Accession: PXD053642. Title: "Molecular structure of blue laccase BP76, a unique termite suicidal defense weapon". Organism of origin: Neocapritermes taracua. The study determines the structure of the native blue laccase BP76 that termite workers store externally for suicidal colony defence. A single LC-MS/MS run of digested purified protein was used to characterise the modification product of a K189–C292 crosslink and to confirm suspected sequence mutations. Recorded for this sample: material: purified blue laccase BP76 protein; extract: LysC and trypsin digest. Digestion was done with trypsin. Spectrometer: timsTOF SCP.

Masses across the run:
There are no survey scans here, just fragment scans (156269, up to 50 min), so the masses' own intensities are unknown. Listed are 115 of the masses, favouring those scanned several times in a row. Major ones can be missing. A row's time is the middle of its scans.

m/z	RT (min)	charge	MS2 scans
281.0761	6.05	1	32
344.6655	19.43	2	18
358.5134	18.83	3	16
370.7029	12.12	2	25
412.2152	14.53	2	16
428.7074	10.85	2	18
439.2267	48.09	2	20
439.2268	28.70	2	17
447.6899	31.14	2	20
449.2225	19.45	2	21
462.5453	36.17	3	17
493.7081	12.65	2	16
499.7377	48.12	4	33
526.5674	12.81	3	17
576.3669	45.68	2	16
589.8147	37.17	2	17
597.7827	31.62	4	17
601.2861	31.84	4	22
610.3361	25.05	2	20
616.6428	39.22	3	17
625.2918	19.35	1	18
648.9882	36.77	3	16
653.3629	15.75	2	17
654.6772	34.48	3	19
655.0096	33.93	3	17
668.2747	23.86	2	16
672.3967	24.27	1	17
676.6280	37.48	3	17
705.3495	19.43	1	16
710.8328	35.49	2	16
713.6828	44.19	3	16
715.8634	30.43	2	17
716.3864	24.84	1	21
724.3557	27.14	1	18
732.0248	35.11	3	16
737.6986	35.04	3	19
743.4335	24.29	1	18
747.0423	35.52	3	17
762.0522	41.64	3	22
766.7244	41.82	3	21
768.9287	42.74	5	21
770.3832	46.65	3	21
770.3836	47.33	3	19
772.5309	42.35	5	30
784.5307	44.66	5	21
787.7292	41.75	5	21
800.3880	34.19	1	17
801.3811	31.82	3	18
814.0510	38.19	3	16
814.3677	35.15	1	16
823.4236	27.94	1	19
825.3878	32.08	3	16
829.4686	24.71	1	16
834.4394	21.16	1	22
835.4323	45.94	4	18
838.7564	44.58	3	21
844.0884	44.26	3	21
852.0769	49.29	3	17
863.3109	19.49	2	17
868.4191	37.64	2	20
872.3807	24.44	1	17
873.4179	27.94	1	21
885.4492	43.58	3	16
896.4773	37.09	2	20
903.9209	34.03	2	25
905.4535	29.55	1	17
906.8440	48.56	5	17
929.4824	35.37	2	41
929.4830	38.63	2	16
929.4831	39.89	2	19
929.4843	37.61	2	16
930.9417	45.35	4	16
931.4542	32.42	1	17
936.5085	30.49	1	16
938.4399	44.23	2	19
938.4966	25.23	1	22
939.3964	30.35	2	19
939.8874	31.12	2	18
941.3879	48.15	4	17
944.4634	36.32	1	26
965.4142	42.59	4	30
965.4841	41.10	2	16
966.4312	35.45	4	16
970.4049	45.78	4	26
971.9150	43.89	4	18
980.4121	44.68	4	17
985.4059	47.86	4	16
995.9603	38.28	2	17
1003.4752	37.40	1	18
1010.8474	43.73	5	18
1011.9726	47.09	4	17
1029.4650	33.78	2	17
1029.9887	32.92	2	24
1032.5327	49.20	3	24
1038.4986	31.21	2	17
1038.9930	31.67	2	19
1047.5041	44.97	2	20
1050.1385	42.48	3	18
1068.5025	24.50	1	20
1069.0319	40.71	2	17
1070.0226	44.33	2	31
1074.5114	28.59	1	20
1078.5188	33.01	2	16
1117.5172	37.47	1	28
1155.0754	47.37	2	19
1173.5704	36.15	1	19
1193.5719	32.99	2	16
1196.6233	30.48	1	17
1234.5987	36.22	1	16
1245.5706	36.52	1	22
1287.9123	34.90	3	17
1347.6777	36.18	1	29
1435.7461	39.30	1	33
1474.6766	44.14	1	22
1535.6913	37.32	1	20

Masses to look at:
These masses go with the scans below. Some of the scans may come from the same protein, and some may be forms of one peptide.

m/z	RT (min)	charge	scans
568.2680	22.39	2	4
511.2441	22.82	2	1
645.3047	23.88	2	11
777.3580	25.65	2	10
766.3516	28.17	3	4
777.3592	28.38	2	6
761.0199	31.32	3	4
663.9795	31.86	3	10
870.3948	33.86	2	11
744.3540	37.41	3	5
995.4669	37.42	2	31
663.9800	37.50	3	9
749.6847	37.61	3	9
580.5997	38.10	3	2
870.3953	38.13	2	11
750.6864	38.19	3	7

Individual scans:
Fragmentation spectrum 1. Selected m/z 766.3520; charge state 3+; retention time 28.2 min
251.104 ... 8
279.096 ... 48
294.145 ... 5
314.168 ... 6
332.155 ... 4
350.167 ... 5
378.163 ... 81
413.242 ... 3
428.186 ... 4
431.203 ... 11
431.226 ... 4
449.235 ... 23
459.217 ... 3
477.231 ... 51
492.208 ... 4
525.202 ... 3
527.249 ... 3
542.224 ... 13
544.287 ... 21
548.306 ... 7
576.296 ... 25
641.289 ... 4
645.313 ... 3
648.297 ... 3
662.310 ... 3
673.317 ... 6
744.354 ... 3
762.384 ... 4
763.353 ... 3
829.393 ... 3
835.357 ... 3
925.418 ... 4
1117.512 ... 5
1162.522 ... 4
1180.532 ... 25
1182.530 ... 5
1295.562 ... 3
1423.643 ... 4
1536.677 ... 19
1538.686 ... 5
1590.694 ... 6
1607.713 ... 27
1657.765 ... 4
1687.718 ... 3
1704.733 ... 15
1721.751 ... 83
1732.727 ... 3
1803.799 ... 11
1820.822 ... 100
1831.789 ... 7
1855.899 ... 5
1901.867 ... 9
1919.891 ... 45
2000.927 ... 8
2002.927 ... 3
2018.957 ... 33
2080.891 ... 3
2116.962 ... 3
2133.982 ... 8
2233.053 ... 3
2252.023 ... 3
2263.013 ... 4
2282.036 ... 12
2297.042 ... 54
Match: YDVVVNANQNPGTYW[+31.9898]IHM[+15.9949]K, 85%; or another sequence or form, 15%
From: Laccase BP76 (A0A0S3AND7, Neocapritermes taracua)
Fragment ions: 1820.822 (y15), 1721.751 (y14), 378.163 (b3), 2297.042 (precursor), 477.231 (b4), 279.096 (b2), 1919.891 (y16), 2018.957 (y17), 1607.713 (y13), 1180.532 (y9), 576.296 (b5), 449.235 (a4), 544.287 (y4), 1536.677 (y12), 1704.733 (y14-NH3), 431.203 (y3), 1803.799 (y15-NH3), 1901.867 (y16-H2O), 2133.982 (y18), 251.104 (a2), 548.306 (a5), 1590.694 (y13-NH3), 314.168 (DVV internal), 673.317 (b6-NH3), 294.145 (y2), 1117.512 (b10), 1855.899 (y16-CH4SO), 350.167 (a3), 1657.765 (y14-CH4SO), 925.418 (y6), 1162.522 (y9-H2O), 428.186 (NANQ internal), 332.155 (W[+31.9898]I internal), 459.217 (b4-H2O), 744.354 (b7-NH3), 2116.962 (y18-NH3)

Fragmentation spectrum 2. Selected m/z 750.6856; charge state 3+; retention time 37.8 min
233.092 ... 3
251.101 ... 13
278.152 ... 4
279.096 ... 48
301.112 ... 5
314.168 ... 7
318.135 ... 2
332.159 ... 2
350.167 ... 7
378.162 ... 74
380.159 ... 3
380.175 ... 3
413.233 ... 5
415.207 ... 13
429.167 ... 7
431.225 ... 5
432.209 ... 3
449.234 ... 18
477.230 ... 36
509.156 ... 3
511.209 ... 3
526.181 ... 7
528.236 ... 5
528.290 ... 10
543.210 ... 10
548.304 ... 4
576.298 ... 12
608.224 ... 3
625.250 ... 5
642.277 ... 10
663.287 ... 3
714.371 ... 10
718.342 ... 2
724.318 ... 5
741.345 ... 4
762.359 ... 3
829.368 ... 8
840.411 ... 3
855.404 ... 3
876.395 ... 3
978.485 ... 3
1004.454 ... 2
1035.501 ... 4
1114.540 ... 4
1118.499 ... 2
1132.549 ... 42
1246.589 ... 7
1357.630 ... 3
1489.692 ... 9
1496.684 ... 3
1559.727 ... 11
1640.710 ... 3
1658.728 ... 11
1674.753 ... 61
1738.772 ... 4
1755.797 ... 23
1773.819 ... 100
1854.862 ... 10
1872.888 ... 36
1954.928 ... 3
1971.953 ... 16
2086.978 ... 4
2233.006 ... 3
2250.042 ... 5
Against scan 1, the neutral mass is about 47.00 Da lighter. The peaks in common include scan 1's b2, b3, b4 and b5. Shifted by that mass: scan 1's y14 to 1674.753, y15 to 1773.819, y16 to 1872.888, y17 to 1971.953, y18 to 2086.978.
Match: YDVVVN[+0.9840]ANQNPGTYWIHMK, 95%
From: Laccase BP76 (A0A0S3AND7, Neocapritermes taracua)
Fragment ions: 1773.819 (y15), 378.162 (b3), 1674.753 (y14), 279.096 (b2), 1132.549 (y9), 477.230 (b4), 1872.888 (y16), 1755.797 (y15-H2O), 449.234 (a4), 1971.953 (y17), 251.101 (a2), 415.207 (y3), 576.298 (b5), 1559.727 (y13), 528.290 (y4), 714.371 (y5), 1854.862 (y16-H2O), 829.368 (y14-NH3²⁺), 429.167 (N[+0.9840]ANQ internal), 350.167 (a3), 1246.589 (y10), 314.168 (DVV internal), 2250.042 (precursor), 413.233 (DVVV internal), 301.112 (N[+0.9840]AN internal), 548.304 (a5), 2086.978 (y18), 1035.501 (y8), 1114.540 (y9-H2O), 278.152 (y2), 1357.630 (y11-NH3), 1954.928 (y17-NH3), 762.359 (b7), 978.485 (y7), 876.395 (b8), 1004.454 (b9), 1118.499 (b10)

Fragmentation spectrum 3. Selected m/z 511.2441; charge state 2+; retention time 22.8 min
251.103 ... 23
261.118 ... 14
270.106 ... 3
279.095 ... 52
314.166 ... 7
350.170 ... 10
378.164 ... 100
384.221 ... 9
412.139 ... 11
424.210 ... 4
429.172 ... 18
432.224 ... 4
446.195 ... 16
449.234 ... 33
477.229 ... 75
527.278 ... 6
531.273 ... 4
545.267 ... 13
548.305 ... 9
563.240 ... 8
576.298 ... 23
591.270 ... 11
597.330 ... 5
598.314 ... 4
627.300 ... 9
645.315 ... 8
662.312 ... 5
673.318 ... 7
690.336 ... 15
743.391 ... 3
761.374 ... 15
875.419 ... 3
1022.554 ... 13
Compared with scan 2, this peptide measures about 1228.56 Da lighter. Shared peaks include scan 2's b2, b3, b4 and b5. Shifted by that mass: scan 2's y14 to 446.195 (y4 here), y15 to 545.267 (y5 here), y17 to 743.391 (y7 here).
Match: YDVVVNANQ, 99%
From: Laccase BP76 (A0A0S3AND7, Neocapritermes taracua)
Fragment ions: 378.164 (b3), 477.229 (b4), 279.095 (b2), 449.234 (a4), 251.103 (a2), 576.298 (b5), 429.172 (y4-NH3), 446.195 (y4), 761.374 (b7), 690.336 (b6), 261.118 (y2), 545.267 (y5), 350.170 (a3), 384.221 (VVNA internal), 548.305 (a5), 627.300 (y6-NH3), 314.166 (DVV internal), 673.318 (b6-NH3), 743.391 (y7), 875.419 (b8)

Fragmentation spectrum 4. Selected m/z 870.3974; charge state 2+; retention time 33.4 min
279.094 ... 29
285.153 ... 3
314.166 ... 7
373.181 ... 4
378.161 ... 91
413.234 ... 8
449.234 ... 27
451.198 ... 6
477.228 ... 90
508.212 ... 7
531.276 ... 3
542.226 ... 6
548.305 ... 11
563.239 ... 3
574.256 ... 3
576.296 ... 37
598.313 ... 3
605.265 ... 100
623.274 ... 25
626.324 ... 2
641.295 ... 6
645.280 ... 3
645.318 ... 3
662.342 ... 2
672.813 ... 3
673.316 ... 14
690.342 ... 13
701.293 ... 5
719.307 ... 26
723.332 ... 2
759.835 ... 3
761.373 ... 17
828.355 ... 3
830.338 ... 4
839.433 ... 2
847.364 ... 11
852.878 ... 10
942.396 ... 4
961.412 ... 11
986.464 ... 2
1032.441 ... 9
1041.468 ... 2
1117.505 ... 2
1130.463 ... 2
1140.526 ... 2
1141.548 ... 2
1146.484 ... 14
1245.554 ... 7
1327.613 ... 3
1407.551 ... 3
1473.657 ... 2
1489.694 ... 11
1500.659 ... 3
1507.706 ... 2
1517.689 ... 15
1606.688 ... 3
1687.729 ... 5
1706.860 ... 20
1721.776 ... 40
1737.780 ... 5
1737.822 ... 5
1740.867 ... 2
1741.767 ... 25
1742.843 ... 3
Compared with scan 3, the neutral mass is about 718.31 Da heavier. Shared peaks include scan 3's b2, b3, b4, b5, b6 and b7.
Match: YDVVVNANQNPGTYW, 99%
From: Laccase BP76 (A0A0S3AND7, Neocapritermes taracua)
Fragment ions: 605.265 (y5-H2O), 378.161 (b3), 477.228 (b4), 576.296 (b5), 279.094 (b2), 449.234 (a4), 719.307 (y6-H2O), 623.274 (y5), 761.373 (b7), 1517.689 (b14-H2O), 673.316 (b6-NH3), 1146.484 (y10-H2O), 690.342 (b6), 961.412 (y8-H2O), 548.305 (a5), 847.364 (y7-H2O), 1032.441 (y9-H2O), 413.234 (DVVV internal), 314.166 (DVV internal), 1245.554 (y11-H2O), 508.212 (y4-H2O), 285.153 (VNA internal), 1117.505 (b10), 662.342 (a6)

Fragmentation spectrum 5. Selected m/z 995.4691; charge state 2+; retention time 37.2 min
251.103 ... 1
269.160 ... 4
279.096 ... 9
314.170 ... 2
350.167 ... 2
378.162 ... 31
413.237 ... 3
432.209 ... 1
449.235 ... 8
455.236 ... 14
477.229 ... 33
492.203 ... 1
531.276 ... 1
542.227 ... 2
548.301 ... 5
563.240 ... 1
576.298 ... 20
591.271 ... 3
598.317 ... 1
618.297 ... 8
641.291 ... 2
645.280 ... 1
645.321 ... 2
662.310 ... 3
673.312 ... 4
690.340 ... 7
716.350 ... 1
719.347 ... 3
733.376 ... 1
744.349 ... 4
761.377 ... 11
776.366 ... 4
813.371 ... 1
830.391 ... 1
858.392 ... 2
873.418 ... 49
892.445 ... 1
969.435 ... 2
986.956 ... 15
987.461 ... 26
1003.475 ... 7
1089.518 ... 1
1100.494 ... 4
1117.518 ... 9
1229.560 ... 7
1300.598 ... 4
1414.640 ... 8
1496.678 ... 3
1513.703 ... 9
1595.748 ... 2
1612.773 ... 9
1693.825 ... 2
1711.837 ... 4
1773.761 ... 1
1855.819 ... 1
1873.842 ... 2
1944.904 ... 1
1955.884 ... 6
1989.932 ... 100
Relative to scan 4, the neutral mass is about 250.14 Da heavier. The peaks in common include scan 4's b2, b3, b4, b5, b6, b7 and b10. Shifted by that mass: that scan's y5 to 873.418 (y7 here).
Match: YDVVVNANQNPGTYWIH, 99%
From: Laccase BP76 (A0A0S3AND7, Neocapritermes taracua)
Fragment ions: 1989.932 (precursor), 873.418 (y7), 477.229 (b4), 378.162 (b3), 987.461 (y8), 576.298 (b5), 986.956 (precursor-NH3²⁺), 455.236 (y3), 761.377 (b7), 1117.518 (b10), 1612.773 (y14), 279.096 (b2), 1513.703 (y13), 1414.640 (y12), 618.297 (y4), 449.235 (a4), 690.340 (b6), 1229.560 (y10), 1003.475 (b9), 548.301 (a5), 1711.837 (y15), 1300.598 (y11), 1100.494 (b10-NH3), 744.349 (b7-NH3), 269.160 (y2), 673.312 (b6-NH3), 776.366 (y6), 413.237 (DVVV internal), 719.347 (y5), 1496.678 (y13-NH3), 858.392 (b8-NH3), 1693.825 (y15-H2O), 314.170 (DVV internal), 350.167 (a3), 1595.748 (y14-NH3), 1089.518 (a10), 251.103 (a2)

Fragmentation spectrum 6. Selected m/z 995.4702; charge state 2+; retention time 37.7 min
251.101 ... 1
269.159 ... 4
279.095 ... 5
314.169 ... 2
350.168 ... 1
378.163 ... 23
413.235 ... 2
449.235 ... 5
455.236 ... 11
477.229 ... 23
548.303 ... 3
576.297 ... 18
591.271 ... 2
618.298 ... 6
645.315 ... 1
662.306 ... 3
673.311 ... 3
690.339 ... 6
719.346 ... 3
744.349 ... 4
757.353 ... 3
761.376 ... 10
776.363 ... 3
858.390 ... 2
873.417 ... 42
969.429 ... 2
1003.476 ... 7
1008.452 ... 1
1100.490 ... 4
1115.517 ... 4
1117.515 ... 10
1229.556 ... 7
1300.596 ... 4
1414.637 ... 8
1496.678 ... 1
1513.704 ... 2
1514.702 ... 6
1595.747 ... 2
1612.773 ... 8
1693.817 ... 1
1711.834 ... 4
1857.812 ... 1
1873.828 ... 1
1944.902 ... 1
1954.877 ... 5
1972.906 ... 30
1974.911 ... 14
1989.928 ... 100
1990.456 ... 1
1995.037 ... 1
Same precursor as scan 5 and at about the same time. The peaks in common include that scan's y6, y7, y10, y11, y12, y13, y14 and y15.
Match: YDVVVNANQNPGTYWIH, 99%
From: Laccase BP76 (A0A0S3AND7, Neocapritermes taracua)
Fragment ions: 1989.928 (precursor), 873.417 (y7), 477.229 (b4), 378.163 (b3), 576.297 (b5), 455.236 (y3), 761.376 (b7), 1117.515 (b10), 1414.637 (y12), 1612.773 (y14), 1003.476 (b9), 1229.556 (y10), 690.339 (b6), 618.298 (y4), 449.235 (a4), 279.095 (b2), 1711.834 (y15), 744.349 (b7-NH3), 1300.596 (y11), 1100.490 (b10-NH3), 1115.517 (y9), 269.159 (y2), 757.353 (y13²⁺), 548.303 (a5), 776.363 (y6), 719.346 (y5), 673.311 (b6-NH3), 413.235 (DVVV internal), 1513.704 (y13), 858.390 (b8-NH3), 314.169 (DVV internal), 1595.747 (y14-NH3), 1693.817 (y15-H2O), 1496.678 (y13-NH3), 350.168 (a3), 251.101 (a2)

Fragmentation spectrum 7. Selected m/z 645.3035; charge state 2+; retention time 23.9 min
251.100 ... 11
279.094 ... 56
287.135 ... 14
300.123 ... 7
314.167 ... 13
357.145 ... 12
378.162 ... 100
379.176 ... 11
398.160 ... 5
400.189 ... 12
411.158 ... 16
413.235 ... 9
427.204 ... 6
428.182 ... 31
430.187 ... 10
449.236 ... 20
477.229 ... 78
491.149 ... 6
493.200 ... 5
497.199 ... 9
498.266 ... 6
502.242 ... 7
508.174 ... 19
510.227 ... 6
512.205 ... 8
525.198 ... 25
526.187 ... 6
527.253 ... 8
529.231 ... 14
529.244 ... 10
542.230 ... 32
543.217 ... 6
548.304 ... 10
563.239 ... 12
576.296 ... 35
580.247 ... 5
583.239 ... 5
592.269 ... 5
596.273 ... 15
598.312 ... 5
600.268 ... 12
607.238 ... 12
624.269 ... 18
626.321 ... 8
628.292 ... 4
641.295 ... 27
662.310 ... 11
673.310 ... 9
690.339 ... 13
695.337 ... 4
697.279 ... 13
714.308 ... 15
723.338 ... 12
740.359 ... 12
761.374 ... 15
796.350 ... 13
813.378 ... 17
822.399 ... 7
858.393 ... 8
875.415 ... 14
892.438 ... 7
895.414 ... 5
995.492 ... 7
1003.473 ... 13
Compared with scan 3, the neutral mass is about 268.12 Da heavier. Shared peaks include that scan's b2, b3, b4, b5, b6, b7 and b8. Shifted by that mass: scan 3's y2 to 529.231 (y5 here), y4 to 714.308 (y7 here), y5 to 813.378 (y8 here).
Match: YDVVVNANQNPG, 99%
From: Laccase BP76 (A0A0S3AND7, Neocapritermes taracua)
Fragment ions: 378.162 (b3), 477.229 (b4), 279.094 (b2), 576.296 (b5), 428.182 (NANQ internal), 449.236 (a4), 813.378 (y8), 761.374 (b7), 714.308 (y7), 287.135 (y3), 875.415 (b8), 529.231 (y5), 314.167 (DVV internal), 1003.473 (b9), 690.339 (b6), 697.279 (y7-NH3), 796.350 (y8-NH3), 357.145 (NQN internal), 600.268 (y6), 251.100 (a2), 548.304 (a5), 413.235 (DVVV internal), 673.310 (b6-NH3), 512.205 (y5-NH3), 858.393 (b8-NH3), 895.414 (y9-NH3), 398.160 (y4-NH3), 583.239 (y6-NH3)

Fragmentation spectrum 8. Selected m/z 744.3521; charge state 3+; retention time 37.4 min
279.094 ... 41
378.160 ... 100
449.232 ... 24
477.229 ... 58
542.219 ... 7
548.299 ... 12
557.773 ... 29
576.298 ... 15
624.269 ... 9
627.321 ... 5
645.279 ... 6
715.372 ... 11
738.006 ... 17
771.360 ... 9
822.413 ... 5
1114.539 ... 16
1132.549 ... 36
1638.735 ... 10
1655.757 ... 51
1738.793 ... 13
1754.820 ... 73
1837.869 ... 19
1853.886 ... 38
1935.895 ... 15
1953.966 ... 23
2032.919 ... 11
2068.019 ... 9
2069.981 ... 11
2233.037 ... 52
Match: YDVVVNANQNPGT[-18.0106]YWIHMK, 35%; or another sequence or form, 65%
From: Laccase BP76 (A0A0S3AND7, Neocapritermes taracua), if the peptide is right
Fragment ions: 378.160 (b3), 1754.820 (y15), 477.229 (b4), 1655.757 (y14), 279.094 (b2), 1853.886 (y16), 557.773 (y9²⁺), 449.232 (a4), 1114.539 (y9), 1935.895 (b17-H2O), 576.298 (b5), 548.299 (a5), 1638.735 (y14-NH3), 771.360 (y13²⁺)

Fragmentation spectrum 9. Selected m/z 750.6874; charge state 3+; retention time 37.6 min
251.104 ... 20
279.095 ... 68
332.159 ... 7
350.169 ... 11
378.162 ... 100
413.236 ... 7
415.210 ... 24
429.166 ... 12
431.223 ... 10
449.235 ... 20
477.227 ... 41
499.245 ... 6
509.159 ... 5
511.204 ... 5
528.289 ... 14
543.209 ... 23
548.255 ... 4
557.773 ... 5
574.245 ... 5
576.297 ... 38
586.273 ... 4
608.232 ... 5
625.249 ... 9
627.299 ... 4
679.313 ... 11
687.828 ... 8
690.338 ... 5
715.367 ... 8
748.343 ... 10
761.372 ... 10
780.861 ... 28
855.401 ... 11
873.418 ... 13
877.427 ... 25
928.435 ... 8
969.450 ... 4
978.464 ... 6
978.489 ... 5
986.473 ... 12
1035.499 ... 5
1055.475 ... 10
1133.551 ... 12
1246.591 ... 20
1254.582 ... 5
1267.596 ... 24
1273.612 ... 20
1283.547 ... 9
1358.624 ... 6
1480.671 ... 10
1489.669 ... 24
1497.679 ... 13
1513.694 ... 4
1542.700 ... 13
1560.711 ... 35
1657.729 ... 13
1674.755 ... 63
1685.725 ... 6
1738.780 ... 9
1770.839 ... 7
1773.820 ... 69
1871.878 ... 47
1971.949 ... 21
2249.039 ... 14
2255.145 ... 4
The same precursor as scan 2 and at about the same time. A modification may sit on another residue here, which would move the fragments between the two sites. The peaks in common include scan 2's y3, y4, y7, y8, y10, y14, y15 and y17.
Match: YDVVVNAN[+0.9840]QNPGTYWIHMK, 90%; or YDVVVNANQ[+0.9840]NPGTYWIHMK, 10%
The fragments leave the site open.
From: Laccase BP76 (A0A0S3AND7, Neocapritermes taracua)
Fragment ions for the first candidate: 378.162 (b3), 1773.820 (y15), 279.095 (b2), 1674.755 (y14), 477.227 (b4), 576.297 (b5), 1560.711 (y13), 780.861 (y13²⁺), 877.427 (y6), 415.210 (y3), 1489.669 (y12), 1971.949 (y17), 449.235 (a4), 1246.591 (y10), 251.104 (a2), 528.289 (y4), 1542.700 (y13-H2O), 1657.729 (y14-NH3), 986.473 (y17²⁺), 429.166 (NAN[+0.9840]Q internal), 679.313 (y11-NH3²⁺), 350.169 (a3), 761.372 (b7), 687.828 (y11²⁺), 928.435 (y16-NH3²⁺), 413.236 (DVVV internal), 557.773 (y9-H2O²⁺), 978.489 (y7), 1035.499 (y8), 690.338 (b6)

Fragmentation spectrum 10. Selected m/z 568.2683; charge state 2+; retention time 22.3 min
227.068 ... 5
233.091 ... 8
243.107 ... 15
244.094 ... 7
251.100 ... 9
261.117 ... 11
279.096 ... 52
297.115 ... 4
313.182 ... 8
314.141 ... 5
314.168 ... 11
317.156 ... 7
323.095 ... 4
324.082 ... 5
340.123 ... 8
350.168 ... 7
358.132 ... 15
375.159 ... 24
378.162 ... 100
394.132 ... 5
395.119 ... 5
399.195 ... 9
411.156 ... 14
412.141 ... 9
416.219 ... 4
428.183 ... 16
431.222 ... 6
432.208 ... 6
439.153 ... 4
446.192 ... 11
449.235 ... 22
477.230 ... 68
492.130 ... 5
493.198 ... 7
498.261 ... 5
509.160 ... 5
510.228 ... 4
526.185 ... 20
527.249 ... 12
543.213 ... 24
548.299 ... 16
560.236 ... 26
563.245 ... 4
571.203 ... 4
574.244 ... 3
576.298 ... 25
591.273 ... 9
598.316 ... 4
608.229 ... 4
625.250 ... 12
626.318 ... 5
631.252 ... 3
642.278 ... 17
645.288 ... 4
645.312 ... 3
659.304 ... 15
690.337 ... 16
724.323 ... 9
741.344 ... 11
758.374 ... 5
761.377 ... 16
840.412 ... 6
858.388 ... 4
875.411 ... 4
Against scan 3, this peptide measures about 114.05 Da heavier. Shared peaks include that scan's b2, b3, b4, b5, b6, b7 and b8. Moved by the same mass: scan 3's y2 to 375.159 (y3 here), y4 to 560.236 (y5 here), y5 to 659.304 (y6 here).
Match: YDVVVNANQN, 99%
From: Laccase BP76 (A0A0S3AND7, Neocapritermes taracua)
Fragment ions: 378.162 (b3), 477.230 (b4), 279.096 (b2), 560.236 (y5), 576.298 (b5), 375.159 (y3), 543.213 (y5-NH3), 449.235 (a4), 642.278 (y6-NH3), 761.377 (b7), 428.183 (y4-H2O), 548.299 (a5), 690.337 (b6), 243.107 (y2-H2O), 659.304 (y6), 358.132 (y3-NH3), 261.117 (y2), 314.168 (DVV internal), 446.192 (y4), 741.344 (y7-NH3), 399.195 (VNAN internal), 251.100 (a2), 313.182 (VVN internal), 350.168 (a3), 244.094 (y2-NH3), 840.412 (y8-NH3), 758.374 (y7), 314.141 (ANQ internal), 858.388 (b8-NH3), 875.411 (b8)

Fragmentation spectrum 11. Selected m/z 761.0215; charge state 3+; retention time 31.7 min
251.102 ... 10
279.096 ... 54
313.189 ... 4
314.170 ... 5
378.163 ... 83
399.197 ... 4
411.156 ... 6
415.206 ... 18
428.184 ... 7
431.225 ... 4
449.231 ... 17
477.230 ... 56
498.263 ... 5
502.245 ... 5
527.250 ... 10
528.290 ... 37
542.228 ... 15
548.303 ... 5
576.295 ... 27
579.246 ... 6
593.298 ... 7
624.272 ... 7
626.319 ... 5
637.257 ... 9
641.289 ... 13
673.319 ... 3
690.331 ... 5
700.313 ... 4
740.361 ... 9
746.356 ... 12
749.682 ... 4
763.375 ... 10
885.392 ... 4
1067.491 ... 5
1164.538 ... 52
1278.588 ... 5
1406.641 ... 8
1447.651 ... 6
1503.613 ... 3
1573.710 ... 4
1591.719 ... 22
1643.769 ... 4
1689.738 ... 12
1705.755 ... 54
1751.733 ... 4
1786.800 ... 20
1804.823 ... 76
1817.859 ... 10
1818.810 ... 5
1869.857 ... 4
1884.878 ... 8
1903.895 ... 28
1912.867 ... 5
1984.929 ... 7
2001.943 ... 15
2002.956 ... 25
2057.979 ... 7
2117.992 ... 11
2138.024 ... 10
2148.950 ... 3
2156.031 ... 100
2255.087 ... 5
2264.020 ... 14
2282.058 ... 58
Against scan 1, the neutral mass is about 15.99 Da lighter. Shared peaks include that scan's b2, b3, b4 and b5. Moved by the same mass: scan 1's y3 to 415.206, y4 to 528.290, y9 to 1164.538, y13 to 1591.719, y14 to 1705.755.
Match: YDVVVNANQNPGTYW[+31.9898]IHMK, 90%
From: Laccase BP76 (A0A0S3AND7, Neocapritermes taracua)
Fragment ions: 378.163 (b3), 1804.823 (y15), 477.230 (b4), 279.096 (b2), 1705.755 (y14), 1164.538 (y9), 528.290 (y4), 1903.895 (y16), 576.295 (b5), 2002.956 (y17), 1591.719 (y13), 1786.800 (y15-H2O), 415.206 (y3), 449.231 (a4), 746.356 (y5), 2117.992 (y18), 251.102 (a2), 637.257 (PGTYW[+31.9898] internal), 1406.641 (y11), 428.184 (NANQ internal), 1984.929 (y17-H2O), 314.170 (DVV internal), 1278.588 (y10), 548.303 (a5), 1067.491 (y8), 690.331 (b6), 399.197 (VNAN internal), 1573.710 (y13-H2O), 673.319 (b6-NH3)

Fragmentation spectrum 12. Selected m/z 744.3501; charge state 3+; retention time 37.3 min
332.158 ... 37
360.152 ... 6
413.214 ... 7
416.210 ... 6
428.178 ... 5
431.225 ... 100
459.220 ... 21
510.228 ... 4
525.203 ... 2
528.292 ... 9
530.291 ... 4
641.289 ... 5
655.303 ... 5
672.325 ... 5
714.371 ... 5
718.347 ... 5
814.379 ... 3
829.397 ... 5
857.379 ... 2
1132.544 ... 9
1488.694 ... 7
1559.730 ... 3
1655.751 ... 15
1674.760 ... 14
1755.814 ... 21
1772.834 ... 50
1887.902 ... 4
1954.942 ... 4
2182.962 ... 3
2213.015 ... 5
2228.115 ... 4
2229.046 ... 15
Match: YD[-18.0106]VVVNANQNPGTYWIHMK, 40%; or another sequence or form, 60%
From: Laccase BP76 (A0A0S3AND7, Neocapritermes taracua), if the peptide is right
Fragment ions: 431.225 (a4), 1772.834 (y15), 332.158 (a3), 1755.814 (y15-NH3), 459.220 (b4), 1655.751 (y14-H2O), 1132.544 (y9), 528.292 (y4), 1488.694 (y12), 360.152 (b3), 714.371 (y5), 672.325 (b6), 718.347 (PGTYWI internal), 655.303 (b6-NH3), 1559.730 (y13)

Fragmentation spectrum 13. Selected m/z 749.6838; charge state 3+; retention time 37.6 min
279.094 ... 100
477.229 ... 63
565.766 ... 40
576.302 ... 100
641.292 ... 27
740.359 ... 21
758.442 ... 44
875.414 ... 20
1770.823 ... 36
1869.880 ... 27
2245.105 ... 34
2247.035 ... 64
Match: none found

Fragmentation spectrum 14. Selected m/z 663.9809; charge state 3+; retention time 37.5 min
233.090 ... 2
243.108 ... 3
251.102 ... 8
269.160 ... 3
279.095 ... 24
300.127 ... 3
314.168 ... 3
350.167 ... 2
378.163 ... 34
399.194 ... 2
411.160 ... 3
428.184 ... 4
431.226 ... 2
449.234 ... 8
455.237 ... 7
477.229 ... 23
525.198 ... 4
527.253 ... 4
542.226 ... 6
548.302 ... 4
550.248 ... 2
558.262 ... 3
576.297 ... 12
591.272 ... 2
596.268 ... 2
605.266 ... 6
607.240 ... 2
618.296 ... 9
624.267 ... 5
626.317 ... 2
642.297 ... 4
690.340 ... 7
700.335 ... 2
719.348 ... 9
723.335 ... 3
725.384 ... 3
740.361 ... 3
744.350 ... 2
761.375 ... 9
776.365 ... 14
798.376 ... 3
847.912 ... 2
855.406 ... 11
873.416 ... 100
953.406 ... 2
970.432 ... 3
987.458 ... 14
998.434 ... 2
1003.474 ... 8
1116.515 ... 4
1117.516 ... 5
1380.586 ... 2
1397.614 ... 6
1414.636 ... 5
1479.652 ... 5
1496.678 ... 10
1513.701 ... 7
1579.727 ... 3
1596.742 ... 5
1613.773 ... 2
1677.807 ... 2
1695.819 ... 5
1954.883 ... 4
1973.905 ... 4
Same neutral mass as scan 5, in a different charge state and at about the same time. Recurring here: scan 5's y3, y4, y5, y6, y7, y8, y12 and y13.
Match: YDVVVNANQNPGTYWIH, 99%
From: Laccase BP76 (A0A0S3AND7, Neocapritermes taracua)
Fragment ions: 873.416 (y7), 378.163 (b3), 279.095 (b2), 477.229 (b4), 987.458 (y8), 776.365 (y6), 576.297 (b5), 855.406 (y7-H2O), 1496.678 (y13-NH3), 719.348 (y5), 618.296 (y4), 761.375 (b7), 251.102 (a2), 449.234 (a4), 1003.474 (b9), 455.237 (y3), 690.340 (b6), 1513.701 (y13), 605.266 (PGTYW internal), 1397.614 (y12-NH3), 1117.516 (b10), 1414.636 (y12), 428.184 (NANQ internal), 548.302 (a5), 798.376 (y14-NH3²⁺), 269.160 (y2), 314.168 (DVV internal), 558.262 (y9²⁺), 970.432 (y8-NH3), 243.108 (NQ internal), 300.127 (NAN internal), 350.167 (a3), 744.350 (b7-NH3), 847.912 (y15-NH3²⁺), 399.194 (VNAN internal)

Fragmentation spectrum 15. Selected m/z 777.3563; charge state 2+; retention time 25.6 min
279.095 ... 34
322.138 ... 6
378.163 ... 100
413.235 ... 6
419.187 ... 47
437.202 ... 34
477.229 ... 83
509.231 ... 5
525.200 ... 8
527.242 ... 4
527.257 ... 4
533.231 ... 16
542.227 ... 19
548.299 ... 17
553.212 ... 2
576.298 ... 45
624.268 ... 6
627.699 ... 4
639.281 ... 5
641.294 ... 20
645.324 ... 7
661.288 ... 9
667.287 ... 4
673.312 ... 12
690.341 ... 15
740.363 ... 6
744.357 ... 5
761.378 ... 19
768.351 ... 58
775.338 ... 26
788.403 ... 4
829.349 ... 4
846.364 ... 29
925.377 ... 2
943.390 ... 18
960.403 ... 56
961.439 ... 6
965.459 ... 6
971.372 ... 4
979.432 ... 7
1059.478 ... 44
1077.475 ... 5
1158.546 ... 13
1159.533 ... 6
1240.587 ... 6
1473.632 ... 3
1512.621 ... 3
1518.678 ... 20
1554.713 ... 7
Relative to scan 4, this peptide measures about 186.08 Da lighter. The peaks in common include that scan's b2, b3, b4, b5, b6 and b7. Shifted by that mass: that scan's y5 to 437.202 (y4 here).
Match: YDVVVNANQNPGTY, 99%
From: Laccase BP76 (A0A0S3AND7, Neocapritermes taracua)
Fragment ions: 378.163 (b3), 477.229 (b4), 768.351 (precursor-H2O²⁺), 960.403 (y9-H2O), 419.187 (y4-H2O), 576.298 (b5), 1059.478 (y10-H2O), 279.095 (b2), 437.202 (y4), 846.364 (y8-H2O), 775.338 (y7-H2O), 761.378 (b7), 533.231 (y5-H2O), 690.341 (b6), 1158.546 (y11-H2O), 673.312 (b6-NH3), 661.288 (y6-H2O), 413.235 (DVVV internal), 322.138 (y3-H2O), 1159.533 (y11-NH3), 744.357 (b7-NH3)

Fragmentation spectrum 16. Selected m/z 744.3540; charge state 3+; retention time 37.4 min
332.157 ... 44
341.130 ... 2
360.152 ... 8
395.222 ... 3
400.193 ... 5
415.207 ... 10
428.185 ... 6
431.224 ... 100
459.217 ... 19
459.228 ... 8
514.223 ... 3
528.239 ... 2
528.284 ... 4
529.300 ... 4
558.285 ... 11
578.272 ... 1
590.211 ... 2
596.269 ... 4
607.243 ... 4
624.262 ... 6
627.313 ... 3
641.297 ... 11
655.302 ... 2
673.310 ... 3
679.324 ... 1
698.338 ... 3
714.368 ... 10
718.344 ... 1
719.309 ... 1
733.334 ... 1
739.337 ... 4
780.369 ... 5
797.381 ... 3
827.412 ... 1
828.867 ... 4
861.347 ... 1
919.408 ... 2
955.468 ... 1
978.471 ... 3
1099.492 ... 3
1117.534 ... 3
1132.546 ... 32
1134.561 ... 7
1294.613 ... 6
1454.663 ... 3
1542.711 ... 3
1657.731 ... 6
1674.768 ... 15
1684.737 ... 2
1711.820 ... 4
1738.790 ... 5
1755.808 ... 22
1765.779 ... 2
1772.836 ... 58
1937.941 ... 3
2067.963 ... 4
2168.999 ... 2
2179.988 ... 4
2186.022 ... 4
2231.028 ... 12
Match: YD[-18.0106]VVVNANQNPGTYWIHMK, 40%; or another sequence or form, 60%
From: Laccase BP76 (A0A0S3AND7, Neocapritermes taracua), if the peptide is right
Fragment ions: 431.224 (a4), 1772.836 (y15), 332.157 (a3), 1132.546 (y9), 1755.808 (y15-NH3), 459.217 (b4), 558.285 (b5), 714.368 (y5), 415.207 (y3), 360.152 (b3), 428.185 (NANQ internal), 780.369 (y13²⁺), 2067.963 (y18), 528.284 (y4), 828.867 (y14-NH3²⁺), 1542.711 (y13-NH3), 978.471 (y7), 395.222 (D[-18.0106]VVV internal), 1099.492 (b10), 655.302 (b6-NH3), 679.324 (y11-NH3²⁺), 718.344 (PGTYWI internal)

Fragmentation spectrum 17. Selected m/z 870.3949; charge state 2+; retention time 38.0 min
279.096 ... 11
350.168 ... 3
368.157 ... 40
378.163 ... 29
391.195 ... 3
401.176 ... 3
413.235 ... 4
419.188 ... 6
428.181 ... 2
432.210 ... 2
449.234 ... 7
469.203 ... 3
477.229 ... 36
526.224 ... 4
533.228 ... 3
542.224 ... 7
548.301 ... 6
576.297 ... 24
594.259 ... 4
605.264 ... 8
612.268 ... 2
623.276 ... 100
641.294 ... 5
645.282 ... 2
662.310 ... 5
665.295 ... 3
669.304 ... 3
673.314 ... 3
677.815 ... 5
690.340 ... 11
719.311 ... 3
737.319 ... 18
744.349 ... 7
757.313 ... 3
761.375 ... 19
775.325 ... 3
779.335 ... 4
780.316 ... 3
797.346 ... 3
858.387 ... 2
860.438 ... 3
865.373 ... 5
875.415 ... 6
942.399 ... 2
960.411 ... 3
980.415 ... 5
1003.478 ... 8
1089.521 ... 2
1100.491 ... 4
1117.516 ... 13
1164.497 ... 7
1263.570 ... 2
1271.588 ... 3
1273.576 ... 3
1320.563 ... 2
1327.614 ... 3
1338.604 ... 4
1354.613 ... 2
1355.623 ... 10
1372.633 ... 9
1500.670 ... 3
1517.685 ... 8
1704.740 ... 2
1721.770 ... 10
Same precursor as scan 4, but 5 min later. Recurring here: that scan's b2, b3, b4, b5, b6, b7, b10 and y5.
Match: YDVVVNANQNPGTYW, 99%
From: Laccase BP76 (A0A0S3AND7, Neocapritermes taracua)
Fragment ions: 623.276 (y5), 368.157 (y2), 477.229 (b4), 378.163 (b3), 576.297 (b5), 761.375 (b7), 737.319 (y6), 1117.516 (b10), 690.340 (b6), 279.096 (b2), 1372.633 (b13), 1517.685 (b14-H2O), 605.264 (y5-H2O), 1003.478 (b9), 449.234 (a4), 744.349 (b7-NH3), 1164.497 (y10), 548.301 (a5), 419.188 (PGTY internal), 875.415 (b8), 865.373 (y7), 1100.491 (b10-NH3), 526.224 (y4), 413.235 (DVVV internal), 1271.588 (b12), 673.314 (b6-NH3), 719.311 (y6-H2O), 469.203 (y3), 350.168 (a3), 1089.521 (a10), 1263.570 (y11), 428.181 (NANQ internal), 858.387 (b8-NH3), 1354.613 (b13-H2O)

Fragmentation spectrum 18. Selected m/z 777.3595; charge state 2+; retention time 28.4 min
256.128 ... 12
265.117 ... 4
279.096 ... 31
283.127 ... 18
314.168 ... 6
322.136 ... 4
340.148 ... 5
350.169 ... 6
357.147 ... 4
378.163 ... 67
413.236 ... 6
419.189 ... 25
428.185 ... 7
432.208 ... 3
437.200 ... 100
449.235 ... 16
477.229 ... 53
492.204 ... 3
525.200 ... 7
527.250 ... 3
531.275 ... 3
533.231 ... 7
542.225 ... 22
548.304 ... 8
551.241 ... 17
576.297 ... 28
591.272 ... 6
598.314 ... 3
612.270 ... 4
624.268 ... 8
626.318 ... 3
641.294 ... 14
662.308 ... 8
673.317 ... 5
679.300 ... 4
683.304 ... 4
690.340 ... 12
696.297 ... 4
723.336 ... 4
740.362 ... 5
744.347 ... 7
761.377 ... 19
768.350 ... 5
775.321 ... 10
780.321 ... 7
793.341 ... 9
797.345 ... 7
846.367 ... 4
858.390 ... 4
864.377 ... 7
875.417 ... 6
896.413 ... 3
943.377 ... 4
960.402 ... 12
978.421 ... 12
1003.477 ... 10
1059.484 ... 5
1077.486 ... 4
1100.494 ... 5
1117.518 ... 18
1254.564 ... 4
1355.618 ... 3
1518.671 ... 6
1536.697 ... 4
Same precursor as scan 15, but 3 min later. The peaks in common include that scan's b2, b3, b4, b5, b6, b7 and y4.
Match: YDVVVNANQNPGTY, 99%
From: Laccase BP76 (A0A0S3AND7, Neocapritermes taracua)
Fragment ions: 437.200 (y4), 378.163 (b3), 477.229 (b4), 279.096 (b2), 576.297 (b5), 419.189 (y4-H2O), 761.377 (b7), 283.127 (y2), 1117.518 (b10), 551.241 (y5), 449.235 (a4), 978.421 (y9), 690.340 (b6), 960.402 (y9-H2O), 256.128 (PGT internal), 1003.477 (b9), 793.341 (y7), 548.304 (a5), 533.231 (y5-H2O), 744.347 (b7-NH3), 864.377 (y8), 428.185 (NANQ internal), 314.168 (DVV internal), 875.417 (b8), 413.236 (DVVV internal), 350.169 (a3), 1100.494 (b10-NH3), 340.148 (y3), 768.350 (precursor-H2O²⁺), 1059.484 (y10-H2O), 673.317 (b6-NH3), 679.300 (y6), 322.136 (y3-H2O), 265.117 (y2-H2O), 1077.486 (y10), 858.390 (b8-NH3), 1254.564 (b12-NH3), 846.367 (y8-H2O), 357.147 (NQN internal), 1355.618 (b13-NH3)

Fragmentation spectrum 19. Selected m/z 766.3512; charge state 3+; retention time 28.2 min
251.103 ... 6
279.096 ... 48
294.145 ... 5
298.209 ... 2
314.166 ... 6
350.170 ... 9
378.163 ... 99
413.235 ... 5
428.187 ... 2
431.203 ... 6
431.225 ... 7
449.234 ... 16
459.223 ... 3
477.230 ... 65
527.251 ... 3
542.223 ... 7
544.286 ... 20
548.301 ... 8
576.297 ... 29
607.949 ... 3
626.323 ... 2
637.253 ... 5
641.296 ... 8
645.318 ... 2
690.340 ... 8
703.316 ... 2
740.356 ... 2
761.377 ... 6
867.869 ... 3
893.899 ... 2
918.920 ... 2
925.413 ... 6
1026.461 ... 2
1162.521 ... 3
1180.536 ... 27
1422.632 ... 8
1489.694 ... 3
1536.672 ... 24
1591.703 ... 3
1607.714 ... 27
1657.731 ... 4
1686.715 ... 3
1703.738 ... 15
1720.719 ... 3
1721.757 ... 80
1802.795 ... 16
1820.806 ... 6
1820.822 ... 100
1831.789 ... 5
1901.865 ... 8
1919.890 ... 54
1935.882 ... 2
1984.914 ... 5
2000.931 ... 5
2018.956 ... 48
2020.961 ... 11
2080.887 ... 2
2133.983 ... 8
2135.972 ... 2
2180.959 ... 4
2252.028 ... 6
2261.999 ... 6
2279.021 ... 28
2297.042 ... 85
The same precursor as scan 1 and at about the same time. Recurring here: scan 1's y9, y12, y13, y14, y15, y16, y17 and y18.
Match: YDVVVNANQNPGTYW[+31.9898]IHM[+15.9949]K, 90%
From: Laccase BP76 (A0A0S3AND7, Neocapritermes taracua)
Fragment ions: 1820.822 (y15), 378.163 (b3), 2297.042 (precursor), 1721.757 (y14), 477.230 (b4), 1919.890 (y16), 2018.956 (y17), 279.096 (b2), 576.297 (b5), 1607.714 (y13), 1180.536 (y9), 1536.672 (y12), 544.286 (y4), 449.234 (a4), 1703.738 (y14-H2O), 350.170 (a3), 548.301 (a5), 1901.865 (y16-H2O), 2133.983 (y18), 690.340 (b6), 1422.632 (y11), 761.377 (b7), 251.103 (a2), 431.203 (y3), 925.413 (y6), 314.166 (DVV internal), 637.253 (PGTYW[+31.9898] internal), 413.235 (DVVV internal), 2000.931 (y17-H2O), 294.145 (y2), 459.223 (b4-H2O), 1162.521 (y9-H2O), 428.187 (NANQ internal), 298.209 (VVV internal), 1026.461 (y7)

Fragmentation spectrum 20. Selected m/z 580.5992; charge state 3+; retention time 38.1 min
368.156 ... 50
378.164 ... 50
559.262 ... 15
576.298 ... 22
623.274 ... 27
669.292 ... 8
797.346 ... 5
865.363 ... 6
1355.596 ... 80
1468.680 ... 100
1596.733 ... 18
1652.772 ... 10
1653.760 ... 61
Same neutral mass as scan 17, at another charge and at about the same time. Recurring here: scan 17's b3, b5, y2 and y5.
Match: YDVVVNANQNPGTYW, 90%
From: Laccase BP76 (A0A0S3AND7, Neocapritermes taracua)
Fragment ions: 1355.596 (b13-NH3), 368.156 (y2), 378.164 (b3), 623.274 (y5), 576.298 (b5)

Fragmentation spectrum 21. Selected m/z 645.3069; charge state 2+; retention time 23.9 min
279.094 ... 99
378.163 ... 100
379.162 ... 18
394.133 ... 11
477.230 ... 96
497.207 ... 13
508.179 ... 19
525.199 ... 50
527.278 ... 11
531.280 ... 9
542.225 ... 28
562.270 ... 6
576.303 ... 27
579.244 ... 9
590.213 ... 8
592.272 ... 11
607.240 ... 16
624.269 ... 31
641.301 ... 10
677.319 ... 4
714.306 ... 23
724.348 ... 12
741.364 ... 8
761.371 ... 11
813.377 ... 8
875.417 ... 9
Same precursor as scan 7 and at about the same time. Shared peaks include that scan's b2, b3, b4, b5, b7, b8, y7 and y8.
Match: YDVVVNANQNPG, 99%
From: Laccase BP76 (A0A0S3AND7, Neocapritermes taracua)
Fragment ions: 378.163 (b3), 279.094 (b2), 477.230 (b4), 576.303 (b5), 714.306 (y7), 761.371 (b7), 875.417 (b8), 813.377 (y8)

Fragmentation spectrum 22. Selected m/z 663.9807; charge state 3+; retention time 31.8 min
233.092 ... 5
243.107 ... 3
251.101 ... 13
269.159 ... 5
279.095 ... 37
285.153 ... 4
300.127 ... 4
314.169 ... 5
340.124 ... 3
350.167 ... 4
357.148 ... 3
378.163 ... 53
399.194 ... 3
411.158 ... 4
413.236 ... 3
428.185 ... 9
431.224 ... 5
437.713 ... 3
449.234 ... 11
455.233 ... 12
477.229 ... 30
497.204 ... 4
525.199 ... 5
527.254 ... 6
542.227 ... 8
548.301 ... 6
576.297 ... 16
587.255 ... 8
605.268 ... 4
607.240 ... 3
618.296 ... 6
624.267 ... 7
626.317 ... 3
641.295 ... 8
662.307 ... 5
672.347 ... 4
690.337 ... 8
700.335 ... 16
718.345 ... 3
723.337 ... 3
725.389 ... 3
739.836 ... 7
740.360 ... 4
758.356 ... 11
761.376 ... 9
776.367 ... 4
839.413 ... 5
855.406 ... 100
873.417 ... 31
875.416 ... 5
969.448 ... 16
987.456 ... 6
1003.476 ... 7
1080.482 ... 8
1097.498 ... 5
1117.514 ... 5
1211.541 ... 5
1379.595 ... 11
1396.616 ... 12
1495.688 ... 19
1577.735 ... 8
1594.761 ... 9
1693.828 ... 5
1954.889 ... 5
The same precursor as scan 14, but 6 min earlier. The peaks in common include that scan's b9, b10, y2, y3, y4, y6, y7 and y8.
Match: YDVVVNANQNPGTYWIH, 99%
From: Laccase BP76 (A0A0S3AND7, Neocapritermes taracua)
Fragment ions: 855.406 (y7-H2O), 378.163 (b3), 279.095 (b2), 873.417 (y7), 477.229 (b4), 1495.688 (y13-H2O), 576.297 (b5), 969.448 (y8-H2O), 251.101 (a2), 455.233 (y3), 1396.616 (y12-H2O), 449.234 (a4), 758.356 (y6-H2O), 761.376 (b7), 1594.761 (y14-H2O), 428.185 (NANQ internal), 690.337 (b6), 1003.476 (b9), 618.296 (y4), 987.456 (y8), 548.301 (a5), 875.416 (b8), 1097.498 (y9-H2O), 314.169 (DVV internal), 1693.828 (y15-H2O), 1211.541 (y10-H2O), 269.159 (y2), 1117.514 (b10), 605.268 (PGTYW internal), 285.153 (VNA internal), 350.167 (a3), 776.367 (y6), 300.127 (NAN internal), 243.107 (NQ internal), 357.148 (NQN internal), 413.236 (DVVV internal), 718.345 (PGTYWI internal), 399.194 (VNAN internal)

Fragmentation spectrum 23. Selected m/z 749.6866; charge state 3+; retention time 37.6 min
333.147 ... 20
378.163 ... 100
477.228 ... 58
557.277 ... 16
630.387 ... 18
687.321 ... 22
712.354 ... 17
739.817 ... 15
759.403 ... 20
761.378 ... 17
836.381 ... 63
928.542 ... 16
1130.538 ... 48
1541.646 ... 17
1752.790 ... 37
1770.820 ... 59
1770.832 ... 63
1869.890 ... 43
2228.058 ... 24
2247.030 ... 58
Match: unknown

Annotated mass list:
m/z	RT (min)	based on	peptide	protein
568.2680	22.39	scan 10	YDVVVNANQN	Laccase BP76 (A0A0S3AND7)
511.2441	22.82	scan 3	YDVVVNANQ	Laccase BP76 (A0A0S3AND7)
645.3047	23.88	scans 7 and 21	YDVVVNANQNPG	Laccase BP76 (A0A0S3AND7)
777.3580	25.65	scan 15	YDVVVNANQNPGTY	Laccase BP76 (A0A0S3AND7)
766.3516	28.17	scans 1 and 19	YDVVVNANQNPGTYW[+31.9898]IHM[+15.9949]K	Laccase BP76 (A0A0S3AND7)
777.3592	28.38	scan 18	YDVVVNANQNPGTY	Laccase BP76 (A0A0S3AND7)
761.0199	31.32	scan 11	YDVVVNANQNPGTYW[+31.9898]IHMK	Laccase BP76 (A0A0S3AND7)
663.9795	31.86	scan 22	YDVVVNANQNPGTYWIH	Laccase BP76 (A0A0S3AND7)
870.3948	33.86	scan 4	YDVVVNANQNPGTYW	Laccase BP76 (A0A0S3AND7)
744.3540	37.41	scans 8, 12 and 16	YD[-18.0106]VVVNANQNPGTYWIHMK (only a guess)	Laccase BP76 (A0A0S3AND7), if the peptide is right
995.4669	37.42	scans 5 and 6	YDVVVNANQNPGTYWIH	Laccase BP76 (A0A0S3AND7)
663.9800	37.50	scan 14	YDVVVNANQNPGTYWIH	Laccase BP76 (A0A0S3AND7)
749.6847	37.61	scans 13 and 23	unknown	-
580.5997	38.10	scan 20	YDVVVNANQNPGTYW	Laccase BP76 (A0A0S3AND7)
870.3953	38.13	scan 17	YDVVVNANQNPGTYW	Laccase BP76 (A0A0S3AND7)
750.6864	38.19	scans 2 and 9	YDVVVN[+0.9840]ANQNPGTYWIHMK	Laccase BP76 (A0A0S3AND7)

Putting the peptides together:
- Scans 1, 2, 3, 4, 5, 6, 7, 9, 10, 11, 14, 15, 17, 18, 19, 20, 21 and 22: 7 peptides of Laccase BP76 (A0A0S3AND7, Neocapritermes taracua). These scans cover residues 332-350 of its 657 residues. Scans 8, 12 and 16 may belong here too.